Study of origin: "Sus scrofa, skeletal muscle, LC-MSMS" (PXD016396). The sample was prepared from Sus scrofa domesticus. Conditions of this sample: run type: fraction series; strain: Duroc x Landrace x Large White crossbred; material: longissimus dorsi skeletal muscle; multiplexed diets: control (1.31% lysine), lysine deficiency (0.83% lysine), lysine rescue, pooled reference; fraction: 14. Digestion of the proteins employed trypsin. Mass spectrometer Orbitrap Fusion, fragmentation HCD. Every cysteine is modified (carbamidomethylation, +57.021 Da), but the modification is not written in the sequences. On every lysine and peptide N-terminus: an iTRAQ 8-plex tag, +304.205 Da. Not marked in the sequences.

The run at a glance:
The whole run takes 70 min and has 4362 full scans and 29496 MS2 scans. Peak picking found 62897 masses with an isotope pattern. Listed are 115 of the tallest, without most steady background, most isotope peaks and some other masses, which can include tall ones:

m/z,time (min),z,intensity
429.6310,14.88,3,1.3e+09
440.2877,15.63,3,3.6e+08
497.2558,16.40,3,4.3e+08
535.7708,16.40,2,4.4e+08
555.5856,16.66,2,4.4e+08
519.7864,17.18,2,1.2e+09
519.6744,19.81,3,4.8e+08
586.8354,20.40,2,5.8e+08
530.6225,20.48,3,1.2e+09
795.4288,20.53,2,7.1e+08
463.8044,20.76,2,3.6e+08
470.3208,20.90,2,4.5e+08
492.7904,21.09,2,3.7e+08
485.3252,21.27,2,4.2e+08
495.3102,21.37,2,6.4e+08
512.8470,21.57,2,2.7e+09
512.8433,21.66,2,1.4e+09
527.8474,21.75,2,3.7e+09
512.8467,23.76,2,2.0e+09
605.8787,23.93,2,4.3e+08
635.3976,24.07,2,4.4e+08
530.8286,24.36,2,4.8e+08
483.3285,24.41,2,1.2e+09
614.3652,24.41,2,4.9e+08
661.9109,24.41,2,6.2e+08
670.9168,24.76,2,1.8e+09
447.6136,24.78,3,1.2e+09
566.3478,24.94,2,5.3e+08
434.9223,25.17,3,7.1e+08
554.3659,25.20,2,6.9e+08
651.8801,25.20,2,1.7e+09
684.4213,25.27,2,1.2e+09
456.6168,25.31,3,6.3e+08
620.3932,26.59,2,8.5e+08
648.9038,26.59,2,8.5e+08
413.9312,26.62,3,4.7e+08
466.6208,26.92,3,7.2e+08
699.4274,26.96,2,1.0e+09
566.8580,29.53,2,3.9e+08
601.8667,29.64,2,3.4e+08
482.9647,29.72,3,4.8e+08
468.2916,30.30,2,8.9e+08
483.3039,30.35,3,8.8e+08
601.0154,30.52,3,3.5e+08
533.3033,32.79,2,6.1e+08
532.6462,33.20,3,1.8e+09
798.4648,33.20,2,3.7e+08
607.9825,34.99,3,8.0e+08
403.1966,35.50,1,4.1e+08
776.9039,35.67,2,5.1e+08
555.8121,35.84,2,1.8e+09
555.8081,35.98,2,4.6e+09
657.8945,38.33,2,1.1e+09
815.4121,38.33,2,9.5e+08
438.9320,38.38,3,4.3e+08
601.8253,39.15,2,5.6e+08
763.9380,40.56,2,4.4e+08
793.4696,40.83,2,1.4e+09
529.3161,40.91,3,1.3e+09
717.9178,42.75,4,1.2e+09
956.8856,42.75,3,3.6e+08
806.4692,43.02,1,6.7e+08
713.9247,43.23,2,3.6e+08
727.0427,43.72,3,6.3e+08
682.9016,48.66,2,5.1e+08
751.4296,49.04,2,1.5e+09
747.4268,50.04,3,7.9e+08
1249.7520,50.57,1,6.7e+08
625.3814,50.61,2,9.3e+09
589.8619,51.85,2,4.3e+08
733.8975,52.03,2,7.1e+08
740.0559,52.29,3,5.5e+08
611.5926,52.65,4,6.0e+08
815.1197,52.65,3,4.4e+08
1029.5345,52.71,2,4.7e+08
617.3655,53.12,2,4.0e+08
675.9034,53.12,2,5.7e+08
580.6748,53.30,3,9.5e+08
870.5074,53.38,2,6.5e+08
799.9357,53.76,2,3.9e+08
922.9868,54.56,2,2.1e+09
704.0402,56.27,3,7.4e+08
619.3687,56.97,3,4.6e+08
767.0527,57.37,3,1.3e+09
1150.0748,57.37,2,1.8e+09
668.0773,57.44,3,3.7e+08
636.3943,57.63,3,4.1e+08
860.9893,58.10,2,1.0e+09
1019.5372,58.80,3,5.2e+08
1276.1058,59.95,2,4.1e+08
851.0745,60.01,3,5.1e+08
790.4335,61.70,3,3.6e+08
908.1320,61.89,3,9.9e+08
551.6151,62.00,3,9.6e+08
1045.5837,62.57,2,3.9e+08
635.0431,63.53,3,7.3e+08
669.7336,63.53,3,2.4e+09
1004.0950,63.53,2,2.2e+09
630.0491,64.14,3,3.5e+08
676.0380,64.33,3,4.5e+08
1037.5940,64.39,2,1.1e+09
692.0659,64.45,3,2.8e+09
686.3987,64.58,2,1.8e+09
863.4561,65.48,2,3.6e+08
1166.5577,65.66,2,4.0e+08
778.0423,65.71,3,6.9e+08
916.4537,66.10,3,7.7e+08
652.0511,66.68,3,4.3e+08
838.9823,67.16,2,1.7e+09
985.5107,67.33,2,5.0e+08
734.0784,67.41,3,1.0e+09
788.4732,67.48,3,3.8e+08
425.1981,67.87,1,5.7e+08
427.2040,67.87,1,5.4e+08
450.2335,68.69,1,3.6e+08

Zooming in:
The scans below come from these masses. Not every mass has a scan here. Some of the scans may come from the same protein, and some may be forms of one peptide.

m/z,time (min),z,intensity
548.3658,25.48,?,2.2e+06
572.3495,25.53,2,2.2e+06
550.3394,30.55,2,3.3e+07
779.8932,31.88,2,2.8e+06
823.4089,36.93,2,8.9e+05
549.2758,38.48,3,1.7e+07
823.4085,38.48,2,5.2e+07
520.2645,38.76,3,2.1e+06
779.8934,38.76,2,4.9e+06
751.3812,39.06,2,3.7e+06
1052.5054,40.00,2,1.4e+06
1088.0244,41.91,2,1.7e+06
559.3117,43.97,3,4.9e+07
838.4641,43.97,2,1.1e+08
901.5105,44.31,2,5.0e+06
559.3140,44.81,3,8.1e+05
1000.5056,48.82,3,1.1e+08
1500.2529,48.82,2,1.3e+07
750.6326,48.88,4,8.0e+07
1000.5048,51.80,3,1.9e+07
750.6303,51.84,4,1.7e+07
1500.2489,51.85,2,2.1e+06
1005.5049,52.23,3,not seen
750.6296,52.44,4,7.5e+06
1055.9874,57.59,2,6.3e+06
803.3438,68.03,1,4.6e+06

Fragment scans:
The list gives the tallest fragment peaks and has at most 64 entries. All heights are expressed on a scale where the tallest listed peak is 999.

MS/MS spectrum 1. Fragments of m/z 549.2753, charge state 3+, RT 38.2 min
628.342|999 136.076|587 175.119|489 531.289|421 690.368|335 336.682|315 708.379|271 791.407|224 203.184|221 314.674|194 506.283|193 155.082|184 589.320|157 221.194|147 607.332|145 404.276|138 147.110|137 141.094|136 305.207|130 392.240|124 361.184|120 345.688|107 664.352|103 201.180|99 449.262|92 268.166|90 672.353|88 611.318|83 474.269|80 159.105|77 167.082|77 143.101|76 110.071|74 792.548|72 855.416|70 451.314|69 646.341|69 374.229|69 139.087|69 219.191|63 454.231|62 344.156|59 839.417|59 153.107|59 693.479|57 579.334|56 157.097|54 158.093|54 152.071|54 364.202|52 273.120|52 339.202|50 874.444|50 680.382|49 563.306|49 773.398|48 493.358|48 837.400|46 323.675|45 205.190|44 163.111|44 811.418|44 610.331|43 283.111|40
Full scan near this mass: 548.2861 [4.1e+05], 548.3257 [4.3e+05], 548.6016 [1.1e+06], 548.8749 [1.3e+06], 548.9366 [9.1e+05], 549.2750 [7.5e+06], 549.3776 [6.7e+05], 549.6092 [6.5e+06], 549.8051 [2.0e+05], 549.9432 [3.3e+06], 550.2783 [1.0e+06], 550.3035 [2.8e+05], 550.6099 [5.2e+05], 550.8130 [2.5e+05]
What it could be: {"SGGTTM[Oxidation]YPGIADR": "99%"}
Source protein: Actin, alpha skeletal muscle (ACTA1, P68137) (or a close relative)
Peak labels: y1 175.12, y3 361.18, y4 474.27, y5 531.29, y6 628.34, y6++ 314.67, y7 791.41, b1 392.24, b2 449.26, b3 506.28, b4 607.33, b5 708.38, b6 855.42, y1-NH3 158.09, y2-NH3 273.12, y3-NH3 344.16, y6-H2O 610.33, y6-NH3 611.32, y7-H2O 773.40, y8-CH4SO 874.44, b4-H2O 589.32, b5-H2O 690.37, b6-H2O 837.40, internal PG 155.08, internal PGI 268.17, internal PGIA 339.20, internal PGIAD 454.23, immonium Y 136.08

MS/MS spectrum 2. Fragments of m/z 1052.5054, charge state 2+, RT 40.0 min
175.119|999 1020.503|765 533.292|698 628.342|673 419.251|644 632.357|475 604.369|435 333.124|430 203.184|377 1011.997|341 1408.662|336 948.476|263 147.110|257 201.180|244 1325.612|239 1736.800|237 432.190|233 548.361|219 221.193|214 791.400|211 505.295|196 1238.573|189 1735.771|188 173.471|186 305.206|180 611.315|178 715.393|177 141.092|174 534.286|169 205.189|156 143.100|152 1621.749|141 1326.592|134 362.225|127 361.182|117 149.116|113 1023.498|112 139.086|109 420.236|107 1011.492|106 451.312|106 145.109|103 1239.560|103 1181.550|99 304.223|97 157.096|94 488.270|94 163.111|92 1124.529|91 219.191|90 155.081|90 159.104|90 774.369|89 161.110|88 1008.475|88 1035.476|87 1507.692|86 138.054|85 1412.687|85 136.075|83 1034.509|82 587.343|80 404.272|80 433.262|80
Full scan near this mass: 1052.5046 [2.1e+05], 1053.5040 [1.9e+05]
Against scan 1, the neutral mass is about 458.19 Da heavier. Recurring here: scan 1's y1, y3, y6 and y7.
What it could be: {"NNVM[Oxidation]SGGTTMYPGIADR": "99%"}
Source protein: Actin, alpha skeletal muscle (ACTA1, P68137)
Peak labels: y1 175.12, y3 361.18, y6 628.34, y7 791.40, y9 1023.50, y10 1124.53, y11 1181.55, y12 1238.57, y13 1325.61, b1 419.25, b2 533.29, b3 632.36, y6-NH3 611.32, y7-NH3 774.37, y16-CH4SO 1621.75, a2 505.30, a3 604.37, precursor-CH4SO++ 1020.50, internal PG 155.08, immonium Y 136.08

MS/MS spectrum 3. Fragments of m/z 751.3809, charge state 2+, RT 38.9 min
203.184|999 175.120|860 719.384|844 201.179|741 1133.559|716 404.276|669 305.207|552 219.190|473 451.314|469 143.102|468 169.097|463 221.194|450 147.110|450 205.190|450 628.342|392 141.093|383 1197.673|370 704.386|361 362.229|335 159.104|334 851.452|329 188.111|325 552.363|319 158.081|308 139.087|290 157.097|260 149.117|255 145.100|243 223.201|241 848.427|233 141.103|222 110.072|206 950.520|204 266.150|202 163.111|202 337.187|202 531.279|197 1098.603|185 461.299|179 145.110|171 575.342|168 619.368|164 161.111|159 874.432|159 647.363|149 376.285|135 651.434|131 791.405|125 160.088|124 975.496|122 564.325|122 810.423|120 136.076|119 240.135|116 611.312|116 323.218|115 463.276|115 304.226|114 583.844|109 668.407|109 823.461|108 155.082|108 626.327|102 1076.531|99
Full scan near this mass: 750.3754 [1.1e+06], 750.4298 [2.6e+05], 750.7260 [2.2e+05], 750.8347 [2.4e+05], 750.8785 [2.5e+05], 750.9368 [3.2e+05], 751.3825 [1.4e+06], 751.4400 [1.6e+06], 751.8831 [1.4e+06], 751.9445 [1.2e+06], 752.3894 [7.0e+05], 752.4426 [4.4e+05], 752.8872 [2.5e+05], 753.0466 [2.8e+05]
Compared with scan 1, the neutral mass is about 144.06 Da lighter. The peaks in common include that scan's y1, y5, y6 and y7. Shifted by that mass: scan 1's b3 to 362.23 (b1 here), b4 to 463.28 (b2 here), b5 to 564.33 (b3 here).
What it could be: {"GTTM[Oxidation]YPGIADR": "85%"}
Source protein: Actin, alpha skeletal muscle (ACTA1, P68137) (or a close relative)
Peak labels: y1 175.12, y5 531.28, y5++ 266.15, y6 628.34, y7 791.41, b1 362.23, b2 463.28, b3 564.33, b5 874.43, y6-NH3 611.31, y9-CH4SO 975.50, y10-CH4SO 1076.53, b4-CH4SO 647.36, precursor-CH4SO++ 719.38, immonium Y 136.08

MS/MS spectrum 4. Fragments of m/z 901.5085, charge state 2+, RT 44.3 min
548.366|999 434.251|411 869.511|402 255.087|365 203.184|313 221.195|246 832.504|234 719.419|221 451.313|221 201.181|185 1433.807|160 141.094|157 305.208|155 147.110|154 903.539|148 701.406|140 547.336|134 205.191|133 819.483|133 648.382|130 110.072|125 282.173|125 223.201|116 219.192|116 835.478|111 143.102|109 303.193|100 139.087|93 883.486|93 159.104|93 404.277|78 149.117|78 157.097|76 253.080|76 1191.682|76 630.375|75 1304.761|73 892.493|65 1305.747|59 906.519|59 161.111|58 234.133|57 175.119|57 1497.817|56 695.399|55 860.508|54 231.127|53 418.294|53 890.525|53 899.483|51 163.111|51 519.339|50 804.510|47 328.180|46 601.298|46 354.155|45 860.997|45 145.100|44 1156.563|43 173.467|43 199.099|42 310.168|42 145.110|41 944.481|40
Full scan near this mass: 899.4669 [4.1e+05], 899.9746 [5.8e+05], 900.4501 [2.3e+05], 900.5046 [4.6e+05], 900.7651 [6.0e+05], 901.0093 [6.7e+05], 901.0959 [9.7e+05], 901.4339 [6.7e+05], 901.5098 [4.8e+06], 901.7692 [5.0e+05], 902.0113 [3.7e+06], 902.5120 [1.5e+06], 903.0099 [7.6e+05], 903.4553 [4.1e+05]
What it could be: {"EITALAP[Oxidation]STM[Oxidation]K": "45%", "ELTALAP[Oxidation]STM[Oxidation]K": "25%"}
These differ only by I and L, which have the same mass.
Source protein: Actin, alpha skeletal muscle (ACTA1, P68137) (or a close relative), if the peptide is right
Peak labels for the first candidate: y1 451.31, y5 899.48, b1 434.25, b2 547.34, b3 648.38, b4 719.42, b5 832.50, b6 903.54, y5-CH4SO 835.48, y6-CH4SO 906.52, y9-CH4SO 1191.68, y10-CH4SO 1304.76, b3-H2O 630.38, b4-H2O 701.41, a2 519.34, a5 804.51, precursor-CH4SO++ 869.51, cleaved tag 305.21

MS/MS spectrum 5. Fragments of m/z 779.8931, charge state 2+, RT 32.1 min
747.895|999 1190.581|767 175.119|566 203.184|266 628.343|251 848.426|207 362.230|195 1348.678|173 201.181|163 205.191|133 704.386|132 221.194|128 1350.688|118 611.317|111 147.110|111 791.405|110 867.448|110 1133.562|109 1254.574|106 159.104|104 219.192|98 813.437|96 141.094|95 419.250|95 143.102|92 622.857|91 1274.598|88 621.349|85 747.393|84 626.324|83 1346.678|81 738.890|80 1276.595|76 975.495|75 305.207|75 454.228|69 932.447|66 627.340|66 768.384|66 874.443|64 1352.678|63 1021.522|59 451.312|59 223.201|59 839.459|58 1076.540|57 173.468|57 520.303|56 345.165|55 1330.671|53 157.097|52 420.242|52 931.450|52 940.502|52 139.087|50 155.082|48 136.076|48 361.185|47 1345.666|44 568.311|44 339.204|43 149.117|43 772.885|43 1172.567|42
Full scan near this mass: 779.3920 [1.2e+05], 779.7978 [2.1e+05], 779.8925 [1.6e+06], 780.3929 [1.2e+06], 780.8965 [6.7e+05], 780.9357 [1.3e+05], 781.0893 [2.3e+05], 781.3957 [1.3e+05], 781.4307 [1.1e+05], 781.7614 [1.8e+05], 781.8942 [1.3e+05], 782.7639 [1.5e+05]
Against scan 3, this peptide measures about 57.02 Da heavier. Recurring here: that scan's b1, y1, y6 and y7. Moved by the same mass: scan 3's b2 to 520.30 (b3 here), b3 to 621.35 (b4 here), b5 to 931.45 (b6 here).
What it could be: {"GGTTM[Oxidation]YPGIADR": "99%"}
Source protein: Actin, alpha skeletal muscle (ACTA1, P68137) (or a close relative)
Peak labels: y1 175.12, y3 361.19, y6 628.34, y7 791.41, b1 362.23, b2 419.25, b3 520.30, b4 621.35, b5 768.38, b6 931.45, y6-NH3 611.32, y8-CH4SO 874.44, y9-CH4SO 975.50, y10-CH4SO 1076.54, y11-CH4SO 1133.56, b5-CH4SO 704.39, b6-CH4SO 867.45, b8-CH4SO 1021.52, precursor-CH4SO++ 747.90, internal PGIA 339.20, internal PGIAD 454.23, immonium Y 136.08

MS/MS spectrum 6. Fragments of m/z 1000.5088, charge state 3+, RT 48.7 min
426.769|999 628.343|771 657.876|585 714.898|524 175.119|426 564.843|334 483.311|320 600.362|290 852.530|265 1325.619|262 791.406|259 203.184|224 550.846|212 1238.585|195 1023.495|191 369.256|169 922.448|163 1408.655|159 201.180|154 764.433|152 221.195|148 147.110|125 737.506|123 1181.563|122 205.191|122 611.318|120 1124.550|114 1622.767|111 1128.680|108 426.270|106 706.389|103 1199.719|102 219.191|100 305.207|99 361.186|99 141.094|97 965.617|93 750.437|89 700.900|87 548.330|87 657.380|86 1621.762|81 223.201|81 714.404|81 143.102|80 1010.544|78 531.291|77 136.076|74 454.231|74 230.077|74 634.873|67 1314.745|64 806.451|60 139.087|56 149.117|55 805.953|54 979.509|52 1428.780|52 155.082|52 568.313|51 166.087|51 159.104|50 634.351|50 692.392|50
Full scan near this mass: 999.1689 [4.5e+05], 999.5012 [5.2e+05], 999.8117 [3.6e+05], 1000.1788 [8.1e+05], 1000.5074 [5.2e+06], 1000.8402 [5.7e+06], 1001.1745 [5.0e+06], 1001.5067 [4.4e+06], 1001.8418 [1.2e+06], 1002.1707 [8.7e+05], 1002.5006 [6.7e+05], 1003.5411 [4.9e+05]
Against scan 2, the neutral mass is about 895.51 Da heavier. The peaks in common include that scan's y3, y6, y7, y9, y10, y11, y12 and y13. Shifted by that mass: scan 2's b1 to 1314.75 (b6 here), b2 to 1428.78 (b7 here).
What it could be: {"KDLYAN[Deamidated]NVM[Oxidation]SGGTTMYPGIADR": "95%"}
Source protein: Actin, alpha skeletal muscle (ACTA1, P68137)
Peak labels: y1 175.12, y3 361.19, y5 531.29, y6 628.34, y7 791.41, y8 922.45, y9 1023.50, y10 1124.55, y11 1181.56, y12 1238.59, y13 1325.62, b1 737.51, b1++ 369.26, b2 852.53, b2++ 426.77, b3 965.62, b3++ 483.31, b4 1128.68, b4++ 564.84, b5 1199.72, b5++ 600.36, b6 1314.75, b6++ 657.88, b7 1428.78, b7++ 714.90, b8++ 764.43, y6-NH3 611.32, y14-CH4SO 1408.66, y16-CH4SO 1621.76, b7-NH3++ 706.39, internal PG 155.08, internal N[Deamidated]N 230.08, internal PGIAD 454.23, immonium Y 136.08, y16-CH4SO M+1 1622.77

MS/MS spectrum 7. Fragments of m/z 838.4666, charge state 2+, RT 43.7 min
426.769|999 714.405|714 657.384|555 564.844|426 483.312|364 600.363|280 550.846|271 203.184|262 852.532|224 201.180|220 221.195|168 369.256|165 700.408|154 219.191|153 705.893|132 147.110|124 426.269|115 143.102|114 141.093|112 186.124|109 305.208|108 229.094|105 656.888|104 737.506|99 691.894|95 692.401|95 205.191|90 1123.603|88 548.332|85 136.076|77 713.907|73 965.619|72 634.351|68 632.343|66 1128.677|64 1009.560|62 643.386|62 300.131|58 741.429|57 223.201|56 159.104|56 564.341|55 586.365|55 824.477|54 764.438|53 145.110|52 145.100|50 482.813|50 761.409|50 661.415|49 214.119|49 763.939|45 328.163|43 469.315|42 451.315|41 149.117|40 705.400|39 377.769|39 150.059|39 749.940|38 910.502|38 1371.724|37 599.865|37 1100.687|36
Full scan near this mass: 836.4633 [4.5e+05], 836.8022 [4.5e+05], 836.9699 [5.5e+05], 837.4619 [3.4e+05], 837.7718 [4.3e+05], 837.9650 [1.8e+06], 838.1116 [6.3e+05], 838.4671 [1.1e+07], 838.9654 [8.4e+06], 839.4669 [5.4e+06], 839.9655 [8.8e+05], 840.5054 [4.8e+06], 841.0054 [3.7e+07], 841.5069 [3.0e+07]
Against scan 6, this peptide measures about 1323.59 Da lighter. Shared peaks include scan 6's b1, b2, b3, b4, b4++ and b5++.
What it could be: {"KDLYANNVM": "99%"}
Source protein: Actin, alpha skeletal muscle (ACTA1, P68137)
Peak labels: y1 150.06, b1 737.51, b2 852.53, b3 965.62, b4 1128.68, b4++ 564.84, b5++ 600.36, b6++ 657.38, b7++ 714.41, b8++ 763.94, b7-H2O++ 705.40, b7-NH3++ 705.89, a4 1100.69, internal ANN 300.13, immonium Y 136.08, b8++ M+1 764.44

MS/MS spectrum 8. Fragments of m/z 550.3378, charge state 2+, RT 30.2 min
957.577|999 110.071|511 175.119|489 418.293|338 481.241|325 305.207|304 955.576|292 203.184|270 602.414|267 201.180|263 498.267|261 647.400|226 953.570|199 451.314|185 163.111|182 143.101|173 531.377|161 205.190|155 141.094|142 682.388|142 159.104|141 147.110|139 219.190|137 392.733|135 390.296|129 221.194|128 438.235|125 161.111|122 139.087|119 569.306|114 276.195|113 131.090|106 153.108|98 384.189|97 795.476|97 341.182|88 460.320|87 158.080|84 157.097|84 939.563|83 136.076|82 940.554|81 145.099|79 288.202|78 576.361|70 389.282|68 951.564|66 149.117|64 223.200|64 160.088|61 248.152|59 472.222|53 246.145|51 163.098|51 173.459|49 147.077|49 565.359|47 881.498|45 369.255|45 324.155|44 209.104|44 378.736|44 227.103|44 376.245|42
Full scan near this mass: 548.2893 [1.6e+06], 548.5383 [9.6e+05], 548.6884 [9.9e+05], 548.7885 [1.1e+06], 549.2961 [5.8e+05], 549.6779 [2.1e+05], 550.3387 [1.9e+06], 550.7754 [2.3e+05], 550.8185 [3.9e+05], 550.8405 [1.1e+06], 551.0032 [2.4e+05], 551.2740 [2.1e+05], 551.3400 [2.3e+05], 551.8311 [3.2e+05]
What it could be: {"IIAPPER": "50%"}
Source protein: Actin, alpha skeletal muscle (ACTA1, P68137) (or a close relative), if the peptide is right
Peak labels: y1 175.12, y4 498.27, y5 569.31, y6 682.39, b1 418.29, b2 531.38, b3 602.41, y3-NH3 384.19, y4-NH3 481.24, a1 390.30, internal PPE 324.16

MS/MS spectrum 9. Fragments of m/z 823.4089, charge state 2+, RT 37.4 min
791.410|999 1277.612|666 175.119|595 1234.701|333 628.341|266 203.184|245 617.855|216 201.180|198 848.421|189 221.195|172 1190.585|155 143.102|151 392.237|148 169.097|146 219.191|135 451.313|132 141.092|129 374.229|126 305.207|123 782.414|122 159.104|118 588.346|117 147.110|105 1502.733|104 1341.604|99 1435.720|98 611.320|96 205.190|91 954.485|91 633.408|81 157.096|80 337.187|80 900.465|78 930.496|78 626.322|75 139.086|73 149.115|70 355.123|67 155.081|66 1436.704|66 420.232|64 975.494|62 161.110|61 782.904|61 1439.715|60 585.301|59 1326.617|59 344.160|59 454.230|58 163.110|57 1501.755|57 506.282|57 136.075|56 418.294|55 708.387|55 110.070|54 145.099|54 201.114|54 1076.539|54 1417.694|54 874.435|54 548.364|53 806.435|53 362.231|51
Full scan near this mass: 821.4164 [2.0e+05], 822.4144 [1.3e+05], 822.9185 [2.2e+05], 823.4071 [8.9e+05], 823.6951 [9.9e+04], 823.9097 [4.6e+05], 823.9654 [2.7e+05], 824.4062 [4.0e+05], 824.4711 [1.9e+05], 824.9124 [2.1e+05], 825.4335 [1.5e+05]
Same neutral mass as scan 1, in a different charge state. Shared peaks include that scan's b1, b3, b5, y1, y6 and y7.
What it could be: {"SGGTTM[Oxidation]YPGIADR": "98%"}
Source protein: Actin, alpha skeletal muscle (ACTA1, P68137) (or a close relative)
Peak labels: y1 175.12, y6 628.34, y7 791.41, b1 392.24, b3 506.28, b5 708.39, y3-NH3 344.16, y6-NH3 611.32, y9-CH4SO 975.49, y10-CH4SO 1076.54, y12-CH4SO 1190.59, b7-CH4SO 954.49, internal PGIAD 454.23, immonium Y 136.08

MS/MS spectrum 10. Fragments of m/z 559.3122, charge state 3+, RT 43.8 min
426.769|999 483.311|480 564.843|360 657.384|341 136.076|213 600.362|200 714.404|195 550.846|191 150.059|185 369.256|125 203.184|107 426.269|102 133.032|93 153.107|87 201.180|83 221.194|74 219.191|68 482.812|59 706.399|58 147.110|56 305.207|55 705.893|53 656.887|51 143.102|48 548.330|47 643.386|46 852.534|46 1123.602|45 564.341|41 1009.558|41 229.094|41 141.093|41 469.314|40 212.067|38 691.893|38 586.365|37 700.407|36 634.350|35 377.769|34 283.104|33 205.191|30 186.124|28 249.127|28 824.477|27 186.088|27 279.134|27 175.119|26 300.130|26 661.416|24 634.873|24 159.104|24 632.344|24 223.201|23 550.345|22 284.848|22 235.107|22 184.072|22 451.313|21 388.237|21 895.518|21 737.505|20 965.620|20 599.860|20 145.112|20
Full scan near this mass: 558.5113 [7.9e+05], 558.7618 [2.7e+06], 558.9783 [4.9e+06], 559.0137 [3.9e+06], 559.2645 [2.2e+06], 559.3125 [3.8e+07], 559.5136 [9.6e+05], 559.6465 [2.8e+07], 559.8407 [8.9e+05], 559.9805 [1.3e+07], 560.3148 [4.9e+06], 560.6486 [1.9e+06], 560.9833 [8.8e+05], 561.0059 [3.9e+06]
The same neutral mass as scan 7, at another charge and at about the same time. Shared peaks include that scan's b1, b2, b3, b4++, b5++, b6++, b7++ and y1.
What it could be: {"KDLYANNVM": "99%"}
Source protein: Actin, alpha skeletal muscle (ACTA1, P68137)
Peak labels: y1 150.06, y2 249.13, b1 737.51, b1++ 369.26, b2 852.53, b2++ 426.77, b3 965.62, b3++ 483.31, b4++ 564.84, b5++ 600.36, b6++ 657.38, b7++ 714.40, b7-NH3++ 705.89, internal AN 186.09, internal YA 235.11, internal ANN 300.13, immonium Y 136.08, b7-NH3++ M+1 706.40

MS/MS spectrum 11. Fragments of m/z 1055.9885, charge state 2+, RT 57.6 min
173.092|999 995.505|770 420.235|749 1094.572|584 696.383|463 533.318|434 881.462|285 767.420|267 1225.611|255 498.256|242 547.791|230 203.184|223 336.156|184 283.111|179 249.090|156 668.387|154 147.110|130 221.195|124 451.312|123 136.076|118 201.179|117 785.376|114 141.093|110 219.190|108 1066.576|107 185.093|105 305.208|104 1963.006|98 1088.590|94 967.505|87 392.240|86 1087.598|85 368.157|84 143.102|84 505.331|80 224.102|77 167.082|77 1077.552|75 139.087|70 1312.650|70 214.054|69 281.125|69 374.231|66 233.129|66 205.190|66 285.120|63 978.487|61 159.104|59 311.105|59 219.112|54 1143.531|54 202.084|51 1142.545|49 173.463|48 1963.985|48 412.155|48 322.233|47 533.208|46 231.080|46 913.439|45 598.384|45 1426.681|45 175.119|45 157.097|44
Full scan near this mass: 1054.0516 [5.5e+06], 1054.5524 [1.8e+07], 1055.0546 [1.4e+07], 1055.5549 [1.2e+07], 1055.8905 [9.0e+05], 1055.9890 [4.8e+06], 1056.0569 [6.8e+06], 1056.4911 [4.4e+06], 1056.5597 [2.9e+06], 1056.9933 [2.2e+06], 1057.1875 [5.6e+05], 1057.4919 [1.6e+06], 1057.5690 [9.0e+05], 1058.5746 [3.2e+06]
What it could be: {"DLYANNVMSGGTTM[Oxidation]YPG": "99%"}
Source protein: Actin, alpha skeletal muscle (ACTA1, P68137)
Peak labels: y2 173.09, y3 336.16, b1 420.24, b2 533.32, b3 696.38, b4 767.42, b5 881.46, b6 995.51, b7 1094.57, b8 1225.61, b9 1312.65, b11 1426.68, b6-NH3 978.49, b7-NH3 1077.55, a1 392.24, a2 505.33, a3 668.39, a6 967.51, a7 1066.58, internal TM[Oxidation]-H2O 231.08, internal TM[Oxidation] 249.09, internal M[Oxidation]Y-CO 283.11, internal M[Oxidation]Y 311.11, immonium Y 136.08

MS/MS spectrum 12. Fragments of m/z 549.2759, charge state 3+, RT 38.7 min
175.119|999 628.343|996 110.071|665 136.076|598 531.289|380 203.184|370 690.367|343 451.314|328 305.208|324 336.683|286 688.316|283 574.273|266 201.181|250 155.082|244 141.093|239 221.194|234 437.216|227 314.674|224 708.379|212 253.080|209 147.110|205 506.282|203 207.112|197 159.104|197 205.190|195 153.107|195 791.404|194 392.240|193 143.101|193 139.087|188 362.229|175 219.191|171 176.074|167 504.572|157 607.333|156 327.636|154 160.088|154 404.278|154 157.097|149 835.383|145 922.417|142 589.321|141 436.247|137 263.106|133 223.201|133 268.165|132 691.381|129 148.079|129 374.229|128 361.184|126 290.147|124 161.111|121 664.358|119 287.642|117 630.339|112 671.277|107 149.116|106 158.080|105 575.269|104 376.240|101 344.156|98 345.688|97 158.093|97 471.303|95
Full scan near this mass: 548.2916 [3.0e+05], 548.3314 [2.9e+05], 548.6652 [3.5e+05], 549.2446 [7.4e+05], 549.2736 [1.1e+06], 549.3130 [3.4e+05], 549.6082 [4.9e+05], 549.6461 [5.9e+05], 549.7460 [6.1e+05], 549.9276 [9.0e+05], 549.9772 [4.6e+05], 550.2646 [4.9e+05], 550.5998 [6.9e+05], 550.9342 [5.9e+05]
The same precursor as scan 1. Shared peaks include scan 1's b4, b5, y1, y3, y5, y6, y6++ and y7.
What it could be: {"SGGTTM[Oxidation]YPGIADR": "99%"}
Source protein: Actin, alpha skeletal muscle (ACTA1, P68137) (or a close relative)
Peak labels: y1 175.12, y2 290.15, y3 361.18, y5 531.29, y6 628.34, y6++ 314.67, y7 791.40, b1 392.24, b3 506.28, b4 607.33, b5 708.38, y1-NH3 158.09, y3-NH3 344.16, b4-H2O 589.32, b5-H2O 690.37, internal PGI 268.17, immonium Y 136.08

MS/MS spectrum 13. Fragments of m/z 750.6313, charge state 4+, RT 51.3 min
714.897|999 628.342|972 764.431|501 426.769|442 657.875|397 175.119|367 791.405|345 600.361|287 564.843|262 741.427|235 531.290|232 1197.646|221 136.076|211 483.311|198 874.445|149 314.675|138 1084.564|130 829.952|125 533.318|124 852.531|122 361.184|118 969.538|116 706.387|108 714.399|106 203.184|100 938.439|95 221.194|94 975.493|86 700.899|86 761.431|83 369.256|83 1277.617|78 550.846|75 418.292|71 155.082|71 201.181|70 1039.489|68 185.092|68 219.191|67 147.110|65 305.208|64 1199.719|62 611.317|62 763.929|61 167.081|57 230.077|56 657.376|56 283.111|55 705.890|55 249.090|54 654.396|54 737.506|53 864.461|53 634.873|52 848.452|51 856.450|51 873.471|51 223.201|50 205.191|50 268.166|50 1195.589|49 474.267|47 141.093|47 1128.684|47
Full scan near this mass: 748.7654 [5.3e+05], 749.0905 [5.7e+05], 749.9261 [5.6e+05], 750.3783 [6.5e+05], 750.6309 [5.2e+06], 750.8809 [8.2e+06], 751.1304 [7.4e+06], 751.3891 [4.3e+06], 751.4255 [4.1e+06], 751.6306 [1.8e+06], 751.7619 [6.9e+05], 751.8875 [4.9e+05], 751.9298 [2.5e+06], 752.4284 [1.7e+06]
Same neutral mass as scan 6, at another charge, but 3 min later. A modification may sit on another residue here, which would move the fragments between the two sites. The peaks in common include that scan's b6++, b7++, b8++, y1, y3, y5, y6 and y7.
What it could be: {"KDLYAN[Deamidated]NVMSGGTTM[Oxidation]YPGIADR": "85%", "KDLYANN[Deamidated]VMSGGTTM[Oxidation]YPGIADR": "15%"}
The peaks do not settle the modification site.
Source protein: Actin, alpha skeletal muscle (ACTA1, P68137)
Peak labels for the first candidate: y1 175.12, y3 361.18, y4 474.27, y5 531.29, y6 628.34, y6++ 314.68, y7 791.41, y8 938.44, y9 1039.49, b1 737.51, b1++ 369.26, b2 852.53, b2++ 426.77, b3++ 483.31, b4 1128.68, b4++ 564.84, b5 1199.72, b5++ 600.36, b6++ 657.88, b7++ 714.90, b8++ 764.43, b9++ 829.95, b10++ 873.47, y6-NH3 611.32, b7-H2O++ 705.89, b7-NH3++ 706.39, b10-H2O++ 864.46, internal PG 155.08, internal N[Deamidated]N 230.08, internal TM[Oxidation] 249.09, internal PGI 268.17, immonium Y 136.08

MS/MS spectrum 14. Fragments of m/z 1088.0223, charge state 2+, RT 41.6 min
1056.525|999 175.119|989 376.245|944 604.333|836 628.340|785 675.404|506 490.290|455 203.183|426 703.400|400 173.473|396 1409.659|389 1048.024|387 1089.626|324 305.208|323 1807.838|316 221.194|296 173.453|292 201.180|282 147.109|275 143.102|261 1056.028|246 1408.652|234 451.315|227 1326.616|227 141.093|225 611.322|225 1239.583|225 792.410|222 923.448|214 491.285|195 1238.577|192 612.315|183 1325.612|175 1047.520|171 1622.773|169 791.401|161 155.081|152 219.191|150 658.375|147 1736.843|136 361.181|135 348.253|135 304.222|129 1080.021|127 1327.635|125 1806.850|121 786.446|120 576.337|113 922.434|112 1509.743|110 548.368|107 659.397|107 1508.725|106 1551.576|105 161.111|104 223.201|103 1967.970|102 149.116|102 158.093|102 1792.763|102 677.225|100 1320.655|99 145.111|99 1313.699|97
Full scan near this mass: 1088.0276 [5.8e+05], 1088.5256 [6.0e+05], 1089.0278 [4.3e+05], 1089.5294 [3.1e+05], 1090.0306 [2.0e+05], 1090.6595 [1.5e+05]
Against scan 2, the neutral mass is about 71.03 Da heavier. The peaks in common include scan 2's y1, y3, y6, y7, y12 and y13. Shifted by that mass: scan 2's b1 to 490.29 (b2 here), b2 to 604.33 (b3 here), b3 to 703.40 (b4 here).
What it could be: {"ANNVM[Oxidation]SGGTTMYPGIADR": "99%"}
Source protein: Actin, alpha skeletal muscle (ACTA1, P68137)
Peak labels: y1 175.12, y3 361.18, y6 628.34, y7 791.40, y8 922.43, y12 1238.58, y13 1325.61, b1 376.25, b2 490.29, b3 604.33, b4 703.40, y1-NH3 158.09, y14-CH4SO 1408.65, a1 348.25, a3 576.34, a4 675.40, precursor-CH4SO++ 1056.03, cleaved tag 305.21, y12 M+1 1239.58, y13 M+1 1326.62, y14-CH4SO M+1 1409.66

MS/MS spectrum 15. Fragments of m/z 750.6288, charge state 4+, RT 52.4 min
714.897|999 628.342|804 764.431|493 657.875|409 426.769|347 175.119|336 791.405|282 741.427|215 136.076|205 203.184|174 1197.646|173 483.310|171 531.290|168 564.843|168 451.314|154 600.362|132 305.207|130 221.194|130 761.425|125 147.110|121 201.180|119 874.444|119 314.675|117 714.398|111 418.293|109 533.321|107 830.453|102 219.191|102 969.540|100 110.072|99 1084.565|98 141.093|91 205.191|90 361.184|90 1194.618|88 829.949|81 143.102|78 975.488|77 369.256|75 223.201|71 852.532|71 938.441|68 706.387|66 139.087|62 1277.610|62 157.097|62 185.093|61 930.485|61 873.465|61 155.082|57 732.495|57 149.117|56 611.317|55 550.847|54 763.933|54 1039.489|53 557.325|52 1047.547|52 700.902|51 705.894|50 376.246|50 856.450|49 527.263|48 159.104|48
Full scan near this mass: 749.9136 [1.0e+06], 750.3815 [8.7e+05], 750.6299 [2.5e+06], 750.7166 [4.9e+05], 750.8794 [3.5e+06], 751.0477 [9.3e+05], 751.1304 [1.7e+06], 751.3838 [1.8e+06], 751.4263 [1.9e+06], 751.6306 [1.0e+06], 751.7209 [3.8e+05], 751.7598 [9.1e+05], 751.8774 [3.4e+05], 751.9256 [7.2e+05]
Same precursor as scan 13. Shared peaks include that scan's y1, y3, y5, y6, y6++, y7, y8 and y9.
What it could be: {"KDLYAN[Deamidated]NVMSGGTTM[Oxidation]YPGIADR": "95%"}
Source protein: Actin, alpha skeletal muscle (ACTA1, P68137)
Peak labels: y1 175.12, y3 361.18, y5 531.29, y6 628.34, y6++ 314.68, y7 791.41, y8 938.44, y9 1039.49, b1++ 369.26, b2 852.53, b2++ 426.77, b3++ 483.31, b4++ 564.84, b5++ 600.36, b6++ 657.88, b7++ 714.90, b8++ 764.43, b9++ 829.95, b10++ 873.47, b12++ 930.49, y6-NH3 611.32, y9-CH4SO 975.49, y13-CH4SO 1277.61, b7-H2O++ 705.89, b7-NH3++ 706.39, internal PG 155.08, immonium Y 136.08, b9++ M+1 830.45

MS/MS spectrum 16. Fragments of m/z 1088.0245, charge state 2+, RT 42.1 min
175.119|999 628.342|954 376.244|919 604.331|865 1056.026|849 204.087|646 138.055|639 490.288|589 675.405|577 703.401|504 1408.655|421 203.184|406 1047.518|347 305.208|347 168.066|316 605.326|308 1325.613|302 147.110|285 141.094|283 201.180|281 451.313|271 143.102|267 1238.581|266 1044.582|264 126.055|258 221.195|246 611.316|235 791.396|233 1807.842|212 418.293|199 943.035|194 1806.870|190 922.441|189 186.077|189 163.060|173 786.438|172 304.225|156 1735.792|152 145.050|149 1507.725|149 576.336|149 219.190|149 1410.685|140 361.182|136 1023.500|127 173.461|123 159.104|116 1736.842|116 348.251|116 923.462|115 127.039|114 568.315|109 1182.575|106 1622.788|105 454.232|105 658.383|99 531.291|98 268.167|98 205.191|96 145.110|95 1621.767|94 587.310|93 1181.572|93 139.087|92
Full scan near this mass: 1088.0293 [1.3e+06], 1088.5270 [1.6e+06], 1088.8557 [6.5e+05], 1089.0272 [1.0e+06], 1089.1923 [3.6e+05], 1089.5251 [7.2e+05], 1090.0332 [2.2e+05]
Same precursor as scan 14 and at about the same time. The peaks in common include scan 14's b4, y1, y3, y6, y7, y8, y12 and y13.
What it could be: {"ANNVM[Oxidation]SGGTTMYPGIADR": "99%"}
Source protein: Actin, alpha skeletal muscle (ACTA1, P68137)
Peak labels: y1 175.12, y3 361.18, y5 531.29, y6 628.34, y7 791.40, y8 922.44, y9 1023.50, y11 1181.57, y12 1238.58, y13 1325.61, b1 376.24, b2 490.29, b3 604.33, b4 703.40, y6-NH3 611.32, y14-CH4SO 1408.66, y15-CH4SO 1507.73, y16-CH4SO 1621.77, b3-NH3 587.31, b5-CH4SO 786.44, a1 348.25, a3 576.34, a4 675.41, precursor-CH4SO++ 1056.03, internal PGI 268.17, internal PGIAD 454.23, y11 M+1 1182.58

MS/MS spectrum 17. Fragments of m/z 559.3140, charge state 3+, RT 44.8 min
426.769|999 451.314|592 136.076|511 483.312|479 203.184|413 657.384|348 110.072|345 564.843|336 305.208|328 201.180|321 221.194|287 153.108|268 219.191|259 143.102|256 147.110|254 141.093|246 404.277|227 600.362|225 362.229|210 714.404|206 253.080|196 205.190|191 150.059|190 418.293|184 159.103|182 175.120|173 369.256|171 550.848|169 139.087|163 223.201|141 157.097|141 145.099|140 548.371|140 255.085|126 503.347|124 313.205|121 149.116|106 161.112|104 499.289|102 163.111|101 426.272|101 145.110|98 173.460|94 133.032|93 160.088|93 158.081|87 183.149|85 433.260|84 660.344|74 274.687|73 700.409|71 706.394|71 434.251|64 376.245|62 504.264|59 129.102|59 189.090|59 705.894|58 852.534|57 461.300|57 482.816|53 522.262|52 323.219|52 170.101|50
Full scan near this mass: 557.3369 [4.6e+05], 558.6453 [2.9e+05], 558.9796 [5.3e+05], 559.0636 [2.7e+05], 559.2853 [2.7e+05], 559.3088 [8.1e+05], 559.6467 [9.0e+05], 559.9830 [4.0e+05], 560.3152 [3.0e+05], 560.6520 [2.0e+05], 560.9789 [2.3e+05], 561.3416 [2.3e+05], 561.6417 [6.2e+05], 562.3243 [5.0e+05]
Same neutral mass as scan 7, in a different charge state. Shared peaks include scan 7's b2, b4++, b5++, b6++, b7++ and y1.
What it could be: {"KDLYANNVM": "99%"}
Source protein: Actin, alpha skeletal muscle (ACTA1, P68137)
Peak labels: y1 150.06, b1++ 369.26, b2 852.53, b2++ 426.77, b3++ 483.31, b4++ 564.84, b5++ 600.36, b6++ 657.38, b7++ 714.40, b7-NH3++ 705.89, immonium Y 136.08, cleaved tag 305.21, b7-NH3++ M+1 706.39

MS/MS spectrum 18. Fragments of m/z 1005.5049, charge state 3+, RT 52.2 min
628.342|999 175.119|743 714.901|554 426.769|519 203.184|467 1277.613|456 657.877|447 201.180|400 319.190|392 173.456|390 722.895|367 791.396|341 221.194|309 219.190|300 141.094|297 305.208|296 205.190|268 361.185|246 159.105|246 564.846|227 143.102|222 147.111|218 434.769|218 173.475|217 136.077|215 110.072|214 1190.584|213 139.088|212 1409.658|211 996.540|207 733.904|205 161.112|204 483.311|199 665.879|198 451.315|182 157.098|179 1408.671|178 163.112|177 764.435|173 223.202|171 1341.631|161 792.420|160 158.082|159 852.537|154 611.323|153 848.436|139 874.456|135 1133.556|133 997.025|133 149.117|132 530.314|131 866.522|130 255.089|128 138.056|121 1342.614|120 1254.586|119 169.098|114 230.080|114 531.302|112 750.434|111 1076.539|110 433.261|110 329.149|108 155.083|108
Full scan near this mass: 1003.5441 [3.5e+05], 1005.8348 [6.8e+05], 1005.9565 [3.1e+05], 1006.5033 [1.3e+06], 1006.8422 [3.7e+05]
Against scan 6, this peptide measures about 14.99 Da heavier. The peaks in common include that scan's b2, b2++, b3++, b4++, y1, y3, y6 and y7.
What it could be: {"KDLYANNVM[Oxidation]SGGTTM[Oxidation]YPGIADR": "90%"}
Source protein: Actin, alpha skeletal muscle (ACTA1, P68137)
Peak labels: y1 175.12, y3 361.19, y6 628.34, y7 791.40, y12 1254.59, y13 1341.63, b2 852.54, b2++ 426.77, b3++ 483.31, b4++ 564.85, y6-NH3 611.32, y10-CH4SO 1076.54, y11-CH4SO 1133.56, y12-CH4SO 1190.58, y13-CH4SO 1277.61, immonium Y 136.08

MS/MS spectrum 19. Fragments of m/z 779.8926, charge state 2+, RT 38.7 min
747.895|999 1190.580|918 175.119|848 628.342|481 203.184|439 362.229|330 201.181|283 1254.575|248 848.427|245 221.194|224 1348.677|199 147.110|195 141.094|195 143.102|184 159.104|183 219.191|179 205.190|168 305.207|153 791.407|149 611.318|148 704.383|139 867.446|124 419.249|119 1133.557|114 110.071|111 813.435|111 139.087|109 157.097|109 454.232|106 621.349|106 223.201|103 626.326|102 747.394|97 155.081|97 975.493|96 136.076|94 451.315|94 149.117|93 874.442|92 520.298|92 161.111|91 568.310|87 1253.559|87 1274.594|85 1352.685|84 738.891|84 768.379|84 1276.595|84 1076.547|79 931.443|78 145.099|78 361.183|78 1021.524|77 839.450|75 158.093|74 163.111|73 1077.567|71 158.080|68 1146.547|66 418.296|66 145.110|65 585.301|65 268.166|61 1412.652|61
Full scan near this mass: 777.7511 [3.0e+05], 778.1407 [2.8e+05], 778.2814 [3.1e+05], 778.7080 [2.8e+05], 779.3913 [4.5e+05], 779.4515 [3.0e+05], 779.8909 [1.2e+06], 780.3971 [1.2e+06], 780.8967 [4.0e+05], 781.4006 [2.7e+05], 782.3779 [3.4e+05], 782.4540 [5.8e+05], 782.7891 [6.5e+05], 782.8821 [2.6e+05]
The same precursor as scan 5, but 7 min later. Recurring here: that scan's b3, b4, b5, b6, y1, y3, y6 and y7.
What it could be: {"GGTTM[Oxidation]YPGIADR": "99%"}
Source protein: Actin, alpha skeletal muscle (ACTA1, P68137) (or a close relative)
Peak labels: y1 175.12, y3 361.18, y6 628.34, y7 791.41, b1 362.23, b2 419.25, b3 520.30, b4 621.35, b5 768.38, b6 931.44, y1-NH3 158.09, y6-NH3 611.32, y8-CH4SO 874.44, y11-CH4SO 1133.56, b5-CH4SO 704.38, b6-CH4SO 867.45, b8-CH4SO 1021.52, precursor-CH4SO++ 747.90, internal PGI 268.17, immonium Y 136.08

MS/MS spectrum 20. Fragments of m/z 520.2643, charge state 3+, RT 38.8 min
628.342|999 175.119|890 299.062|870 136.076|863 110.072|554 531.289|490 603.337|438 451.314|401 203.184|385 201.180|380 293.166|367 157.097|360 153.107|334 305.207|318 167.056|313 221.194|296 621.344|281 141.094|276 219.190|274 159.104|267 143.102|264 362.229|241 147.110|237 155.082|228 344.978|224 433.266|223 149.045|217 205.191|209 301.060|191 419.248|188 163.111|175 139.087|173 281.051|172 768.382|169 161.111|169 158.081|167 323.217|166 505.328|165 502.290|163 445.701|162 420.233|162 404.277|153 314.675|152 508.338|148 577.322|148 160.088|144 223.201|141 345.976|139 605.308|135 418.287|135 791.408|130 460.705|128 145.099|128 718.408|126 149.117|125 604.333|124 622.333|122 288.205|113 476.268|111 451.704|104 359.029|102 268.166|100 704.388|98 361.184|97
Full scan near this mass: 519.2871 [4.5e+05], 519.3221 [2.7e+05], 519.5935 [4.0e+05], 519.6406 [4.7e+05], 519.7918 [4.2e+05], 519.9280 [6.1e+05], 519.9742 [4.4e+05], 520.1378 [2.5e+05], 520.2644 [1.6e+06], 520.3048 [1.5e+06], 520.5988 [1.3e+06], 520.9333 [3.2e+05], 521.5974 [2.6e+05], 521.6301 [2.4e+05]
Same neutral mass as scan 19, at another charge and at about the same time. Recurring here: scan 19's b1, b2, b4, b5, y1, y3, y6 and y7.
What it could be: {"GGTTM[Oxidation]YPGIADR": "99%"}
Source protein: Actin, alpha skeletal muscle (ACTA1, P68137) (or a close relative)
Peak labels: y1 175.12, y3 361.18, y5 531.29, y6 628.34, y6++ 314.68, y7 791.41, b1 362.23, b2 419.25, b4 621.34, b5 768.38, b3-H2O 502.29, b4-H2O 603.34, b5-CH4SO 704.39, internal PGI 268.17, immonium Y 136.08

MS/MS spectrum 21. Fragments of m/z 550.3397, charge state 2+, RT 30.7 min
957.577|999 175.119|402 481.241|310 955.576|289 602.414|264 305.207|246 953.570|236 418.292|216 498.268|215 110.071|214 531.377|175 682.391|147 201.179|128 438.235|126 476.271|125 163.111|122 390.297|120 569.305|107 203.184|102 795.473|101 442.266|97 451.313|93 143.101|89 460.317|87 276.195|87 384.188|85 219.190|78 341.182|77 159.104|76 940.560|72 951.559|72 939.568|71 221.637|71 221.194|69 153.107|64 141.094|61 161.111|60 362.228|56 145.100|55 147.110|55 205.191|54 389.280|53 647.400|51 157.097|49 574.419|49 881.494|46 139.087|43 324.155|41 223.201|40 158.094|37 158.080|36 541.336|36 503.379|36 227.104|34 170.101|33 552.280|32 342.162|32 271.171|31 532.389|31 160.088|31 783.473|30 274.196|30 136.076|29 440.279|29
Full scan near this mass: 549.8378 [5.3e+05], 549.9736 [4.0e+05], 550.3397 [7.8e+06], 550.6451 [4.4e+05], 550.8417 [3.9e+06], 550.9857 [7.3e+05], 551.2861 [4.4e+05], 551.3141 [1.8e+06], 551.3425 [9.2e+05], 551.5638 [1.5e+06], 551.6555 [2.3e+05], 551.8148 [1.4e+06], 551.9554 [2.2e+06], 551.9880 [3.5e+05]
What it could be: not identified

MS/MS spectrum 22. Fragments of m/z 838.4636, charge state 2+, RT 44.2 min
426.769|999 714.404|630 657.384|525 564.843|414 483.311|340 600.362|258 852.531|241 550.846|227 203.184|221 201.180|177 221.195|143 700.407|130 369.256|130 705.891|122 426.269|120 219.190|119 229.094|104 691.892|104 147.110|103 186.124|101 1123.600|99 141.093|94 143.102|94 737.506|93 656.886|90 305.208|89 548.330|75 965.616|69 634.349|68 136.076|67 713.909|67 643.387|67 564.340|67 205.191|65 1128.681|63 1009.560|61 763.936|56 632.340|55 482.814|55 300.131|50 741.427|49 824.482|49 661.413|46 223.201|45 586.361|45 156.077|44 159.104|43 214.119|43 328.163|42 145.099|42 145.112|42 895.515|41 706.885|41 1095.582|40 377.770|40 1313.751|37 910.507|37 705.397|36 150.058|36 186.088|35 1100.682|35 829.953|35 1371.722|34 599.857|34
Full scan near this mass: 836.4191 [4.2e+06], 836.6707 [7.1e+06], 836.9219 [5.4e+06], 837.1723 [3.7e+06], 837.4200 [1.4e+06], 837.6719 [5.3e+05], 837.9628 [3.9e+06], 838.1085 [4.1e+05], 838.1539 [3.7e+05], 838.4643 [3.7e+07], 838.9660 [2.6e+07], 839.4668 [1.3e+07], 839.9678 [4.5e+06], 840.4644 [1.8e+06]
Same neutral mass as scan 10, in a different charge state and at about the same time. The peaks in common include that scan's b1, b2, b3, b4++, b5++, b6++, b7++ and y1.
What it could be: {"KDLYANNVM": "99%"}
Source protein: Actin, alpha skeletal muscle (ACTA1, P68137)
Peak labels: y1 150.06, b1 737.51, b2 852.53, b3 965.62, b4 1128.68, b4++ 564.84, b5++ 600.36, b6 1313.75, b6++ 657.38, b7++ 714.40, b8++ 763.94, b7-H2O++ 705.40, b7-NH3++ 705.89, a4 1100.68, precursor-NH3++ 829.95, immonium Y 136.08, cleaved tag 305.21

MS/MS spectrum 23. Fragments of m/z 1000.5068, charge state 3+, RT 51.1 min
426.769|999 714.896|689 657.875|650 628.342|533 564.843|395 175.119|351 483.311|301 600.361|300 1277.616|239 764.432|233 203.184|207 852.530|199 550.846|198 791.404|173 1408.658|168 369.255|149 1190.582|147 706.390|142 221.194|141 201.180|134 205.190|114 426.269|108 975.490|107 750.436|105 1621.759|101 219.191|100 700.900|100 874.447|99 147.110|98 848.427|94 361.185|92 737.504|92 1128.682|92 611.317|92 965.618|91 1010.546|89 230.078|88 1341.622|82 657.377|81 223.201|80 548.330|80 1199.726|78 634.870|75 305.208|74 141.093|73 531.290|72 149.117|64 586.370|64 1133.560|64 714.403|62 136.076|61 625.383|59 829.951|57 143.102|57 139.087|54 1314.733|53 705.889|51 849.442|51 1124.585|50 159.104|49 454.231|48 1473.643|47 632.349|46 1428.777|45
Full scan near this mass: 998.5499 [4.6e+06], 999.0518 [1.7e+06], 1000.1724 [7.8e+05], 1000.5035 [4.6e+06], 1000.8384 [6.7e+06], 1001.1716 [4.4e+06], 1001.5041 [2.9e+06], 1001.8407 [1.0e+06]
Same neutral mass as scan 13, at another charge and at about the same time. Shared peaks include scan 13's b7++, b8++, b9++, y1, y3, y5, y6 and y7.
What it could be: {"KDLYAN[Deamidated]NVMSGGTTM[Oxidation]YPGIADR": "90%", "KDLYANN[Deamidated]VMSGGTTM[Oxidation]YPGIADR": "5%"}
The peaks do not settle the modification site.
Source protein: Actin, alpha skeletal muscle (ACTA1, P68137)
Peak labels for the first candidate: y1 175.12, y3 361.19, y5 531.29, y6 628.34, y7 791.40, y13 1341.62, b1 737.50, b1++ 369.26, b2 852.53, b2++ 426.77, b3 965.62, b3++ 483.31, b4 1128.68, b4++ 564.84, b5 1199.73, b5++ 600.36, b6 1314.73, b6++ 657.88, b7 1428.78, b7++ 714.90, b8++ 764.43, b9++ 829.95, y6-NH3 611.32, y16-CH4SO 1621.76, b7-H2O++ 705.89, b7-NH3++ 706.39, internal N[Deamidated]N 230.08, immonium Y 136.08, cleaved tag 305.21

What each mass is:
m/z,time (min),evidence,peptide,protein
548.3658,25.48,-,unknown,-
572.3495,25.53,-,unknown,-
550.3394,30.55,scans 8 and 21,IIAPPER (only a guess),"ACTA1 (or a close relative), if the peptide is right"
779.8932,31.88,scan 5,GGTTM[Oxidation]YPGIADR,ACTA1 (or a close relative)
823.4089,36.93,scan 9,SGGTTM[Oxidation]YPGIADR,ACTA1 (or a close relative)
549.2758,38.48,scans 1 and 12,SGGTTM[Oxidation]YPGIADR,ACTA1 (or a close relative)
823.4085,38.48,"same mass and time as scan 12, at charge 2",SGGTTM[Oxidation]YPGIADR,ACTA1 (or a close relative)
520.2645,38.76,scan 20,GGTTM[Oxidation]YPGIADR,ACTA1 (or a close relative)
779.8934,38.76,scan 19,GGTTM[Oxidation]YPGIADR,ACTA1 (or a close relative)
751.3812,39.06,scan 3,GTTM[Oxidation]YPGIADR,ACTA1 (or a close relative)
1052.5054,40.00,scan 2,NNVM[Oxidation]SGGTTMYPGIADR,ACTA1
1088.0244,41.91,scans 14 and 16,ANNVM[Oxidation]SGGTTMYPGIADR,ACTA1
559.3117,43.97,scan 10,KDLYANNVM,ACTA1
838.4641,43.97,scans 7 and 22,KDLYANNVM,ACTA1
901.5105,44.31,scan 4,EITALAP[Oxidation]STM[Oxidation]K (only a guess),"ACTA1 (or a close relative), if the peptide is right"
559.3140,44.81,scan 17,KDLYANNVM,ACTA1
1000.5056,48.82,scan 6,KDLYAN[Deamidated]NVM[Oxidation]SGGTTMYPGIADR,ACTA1
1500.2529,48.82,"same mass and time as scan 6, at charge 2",KDLYAN[Deamidated]NVM[Oxidation]SGGTTMYPGIADR,ACTA1
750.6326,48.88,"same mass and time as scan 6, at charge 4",KDLYAN[Deamidated]NVM[Oxidation]SGGTTMYPGIADR,ACTA1
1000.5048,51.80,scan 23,KDLYAN[Deamidated]NVMSGGTTM[Oxidation]YPGIADR (site uncertain),ACTA1
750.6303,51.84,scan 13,KDLYAN[Deamidated]NVMSGGTTM[Oxidation]YPGIADR (site uncertain),ACTA1
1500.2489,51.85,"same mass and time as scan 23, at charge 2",KDLYAN[Deamidated]NVMSGGTTM[Oxidation]YPGIADR (site uncertain),ACTA1
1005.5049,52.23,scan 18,KDLYANNVM[Oxidation]SGGTTM[Oxidation]YPGIADR,ACTA1
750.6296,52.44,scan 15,KDLYAN[Deamidated]NVMSGGTTM[Oxidation]YPGIADR,ACTA1
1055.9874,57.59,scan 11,DLYANNVMSGGTTM[Oxidation]YPG,ACTA1
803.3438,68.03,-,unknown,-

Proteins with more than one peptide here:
- Scans 1, 2, 3, 5, 6, 7, 9, 10, 11, 12, 13, 14, 15, 16, 17, 18, 19, 20, 22 and 23: 8 peptides of Actin, alpha skeletal muscle (ACTA1, P68137). These scans cover residues 293-314 of its 377 residues. 3 of the peptides could also come from a close relative. Scans 4 and 8 may belong here too.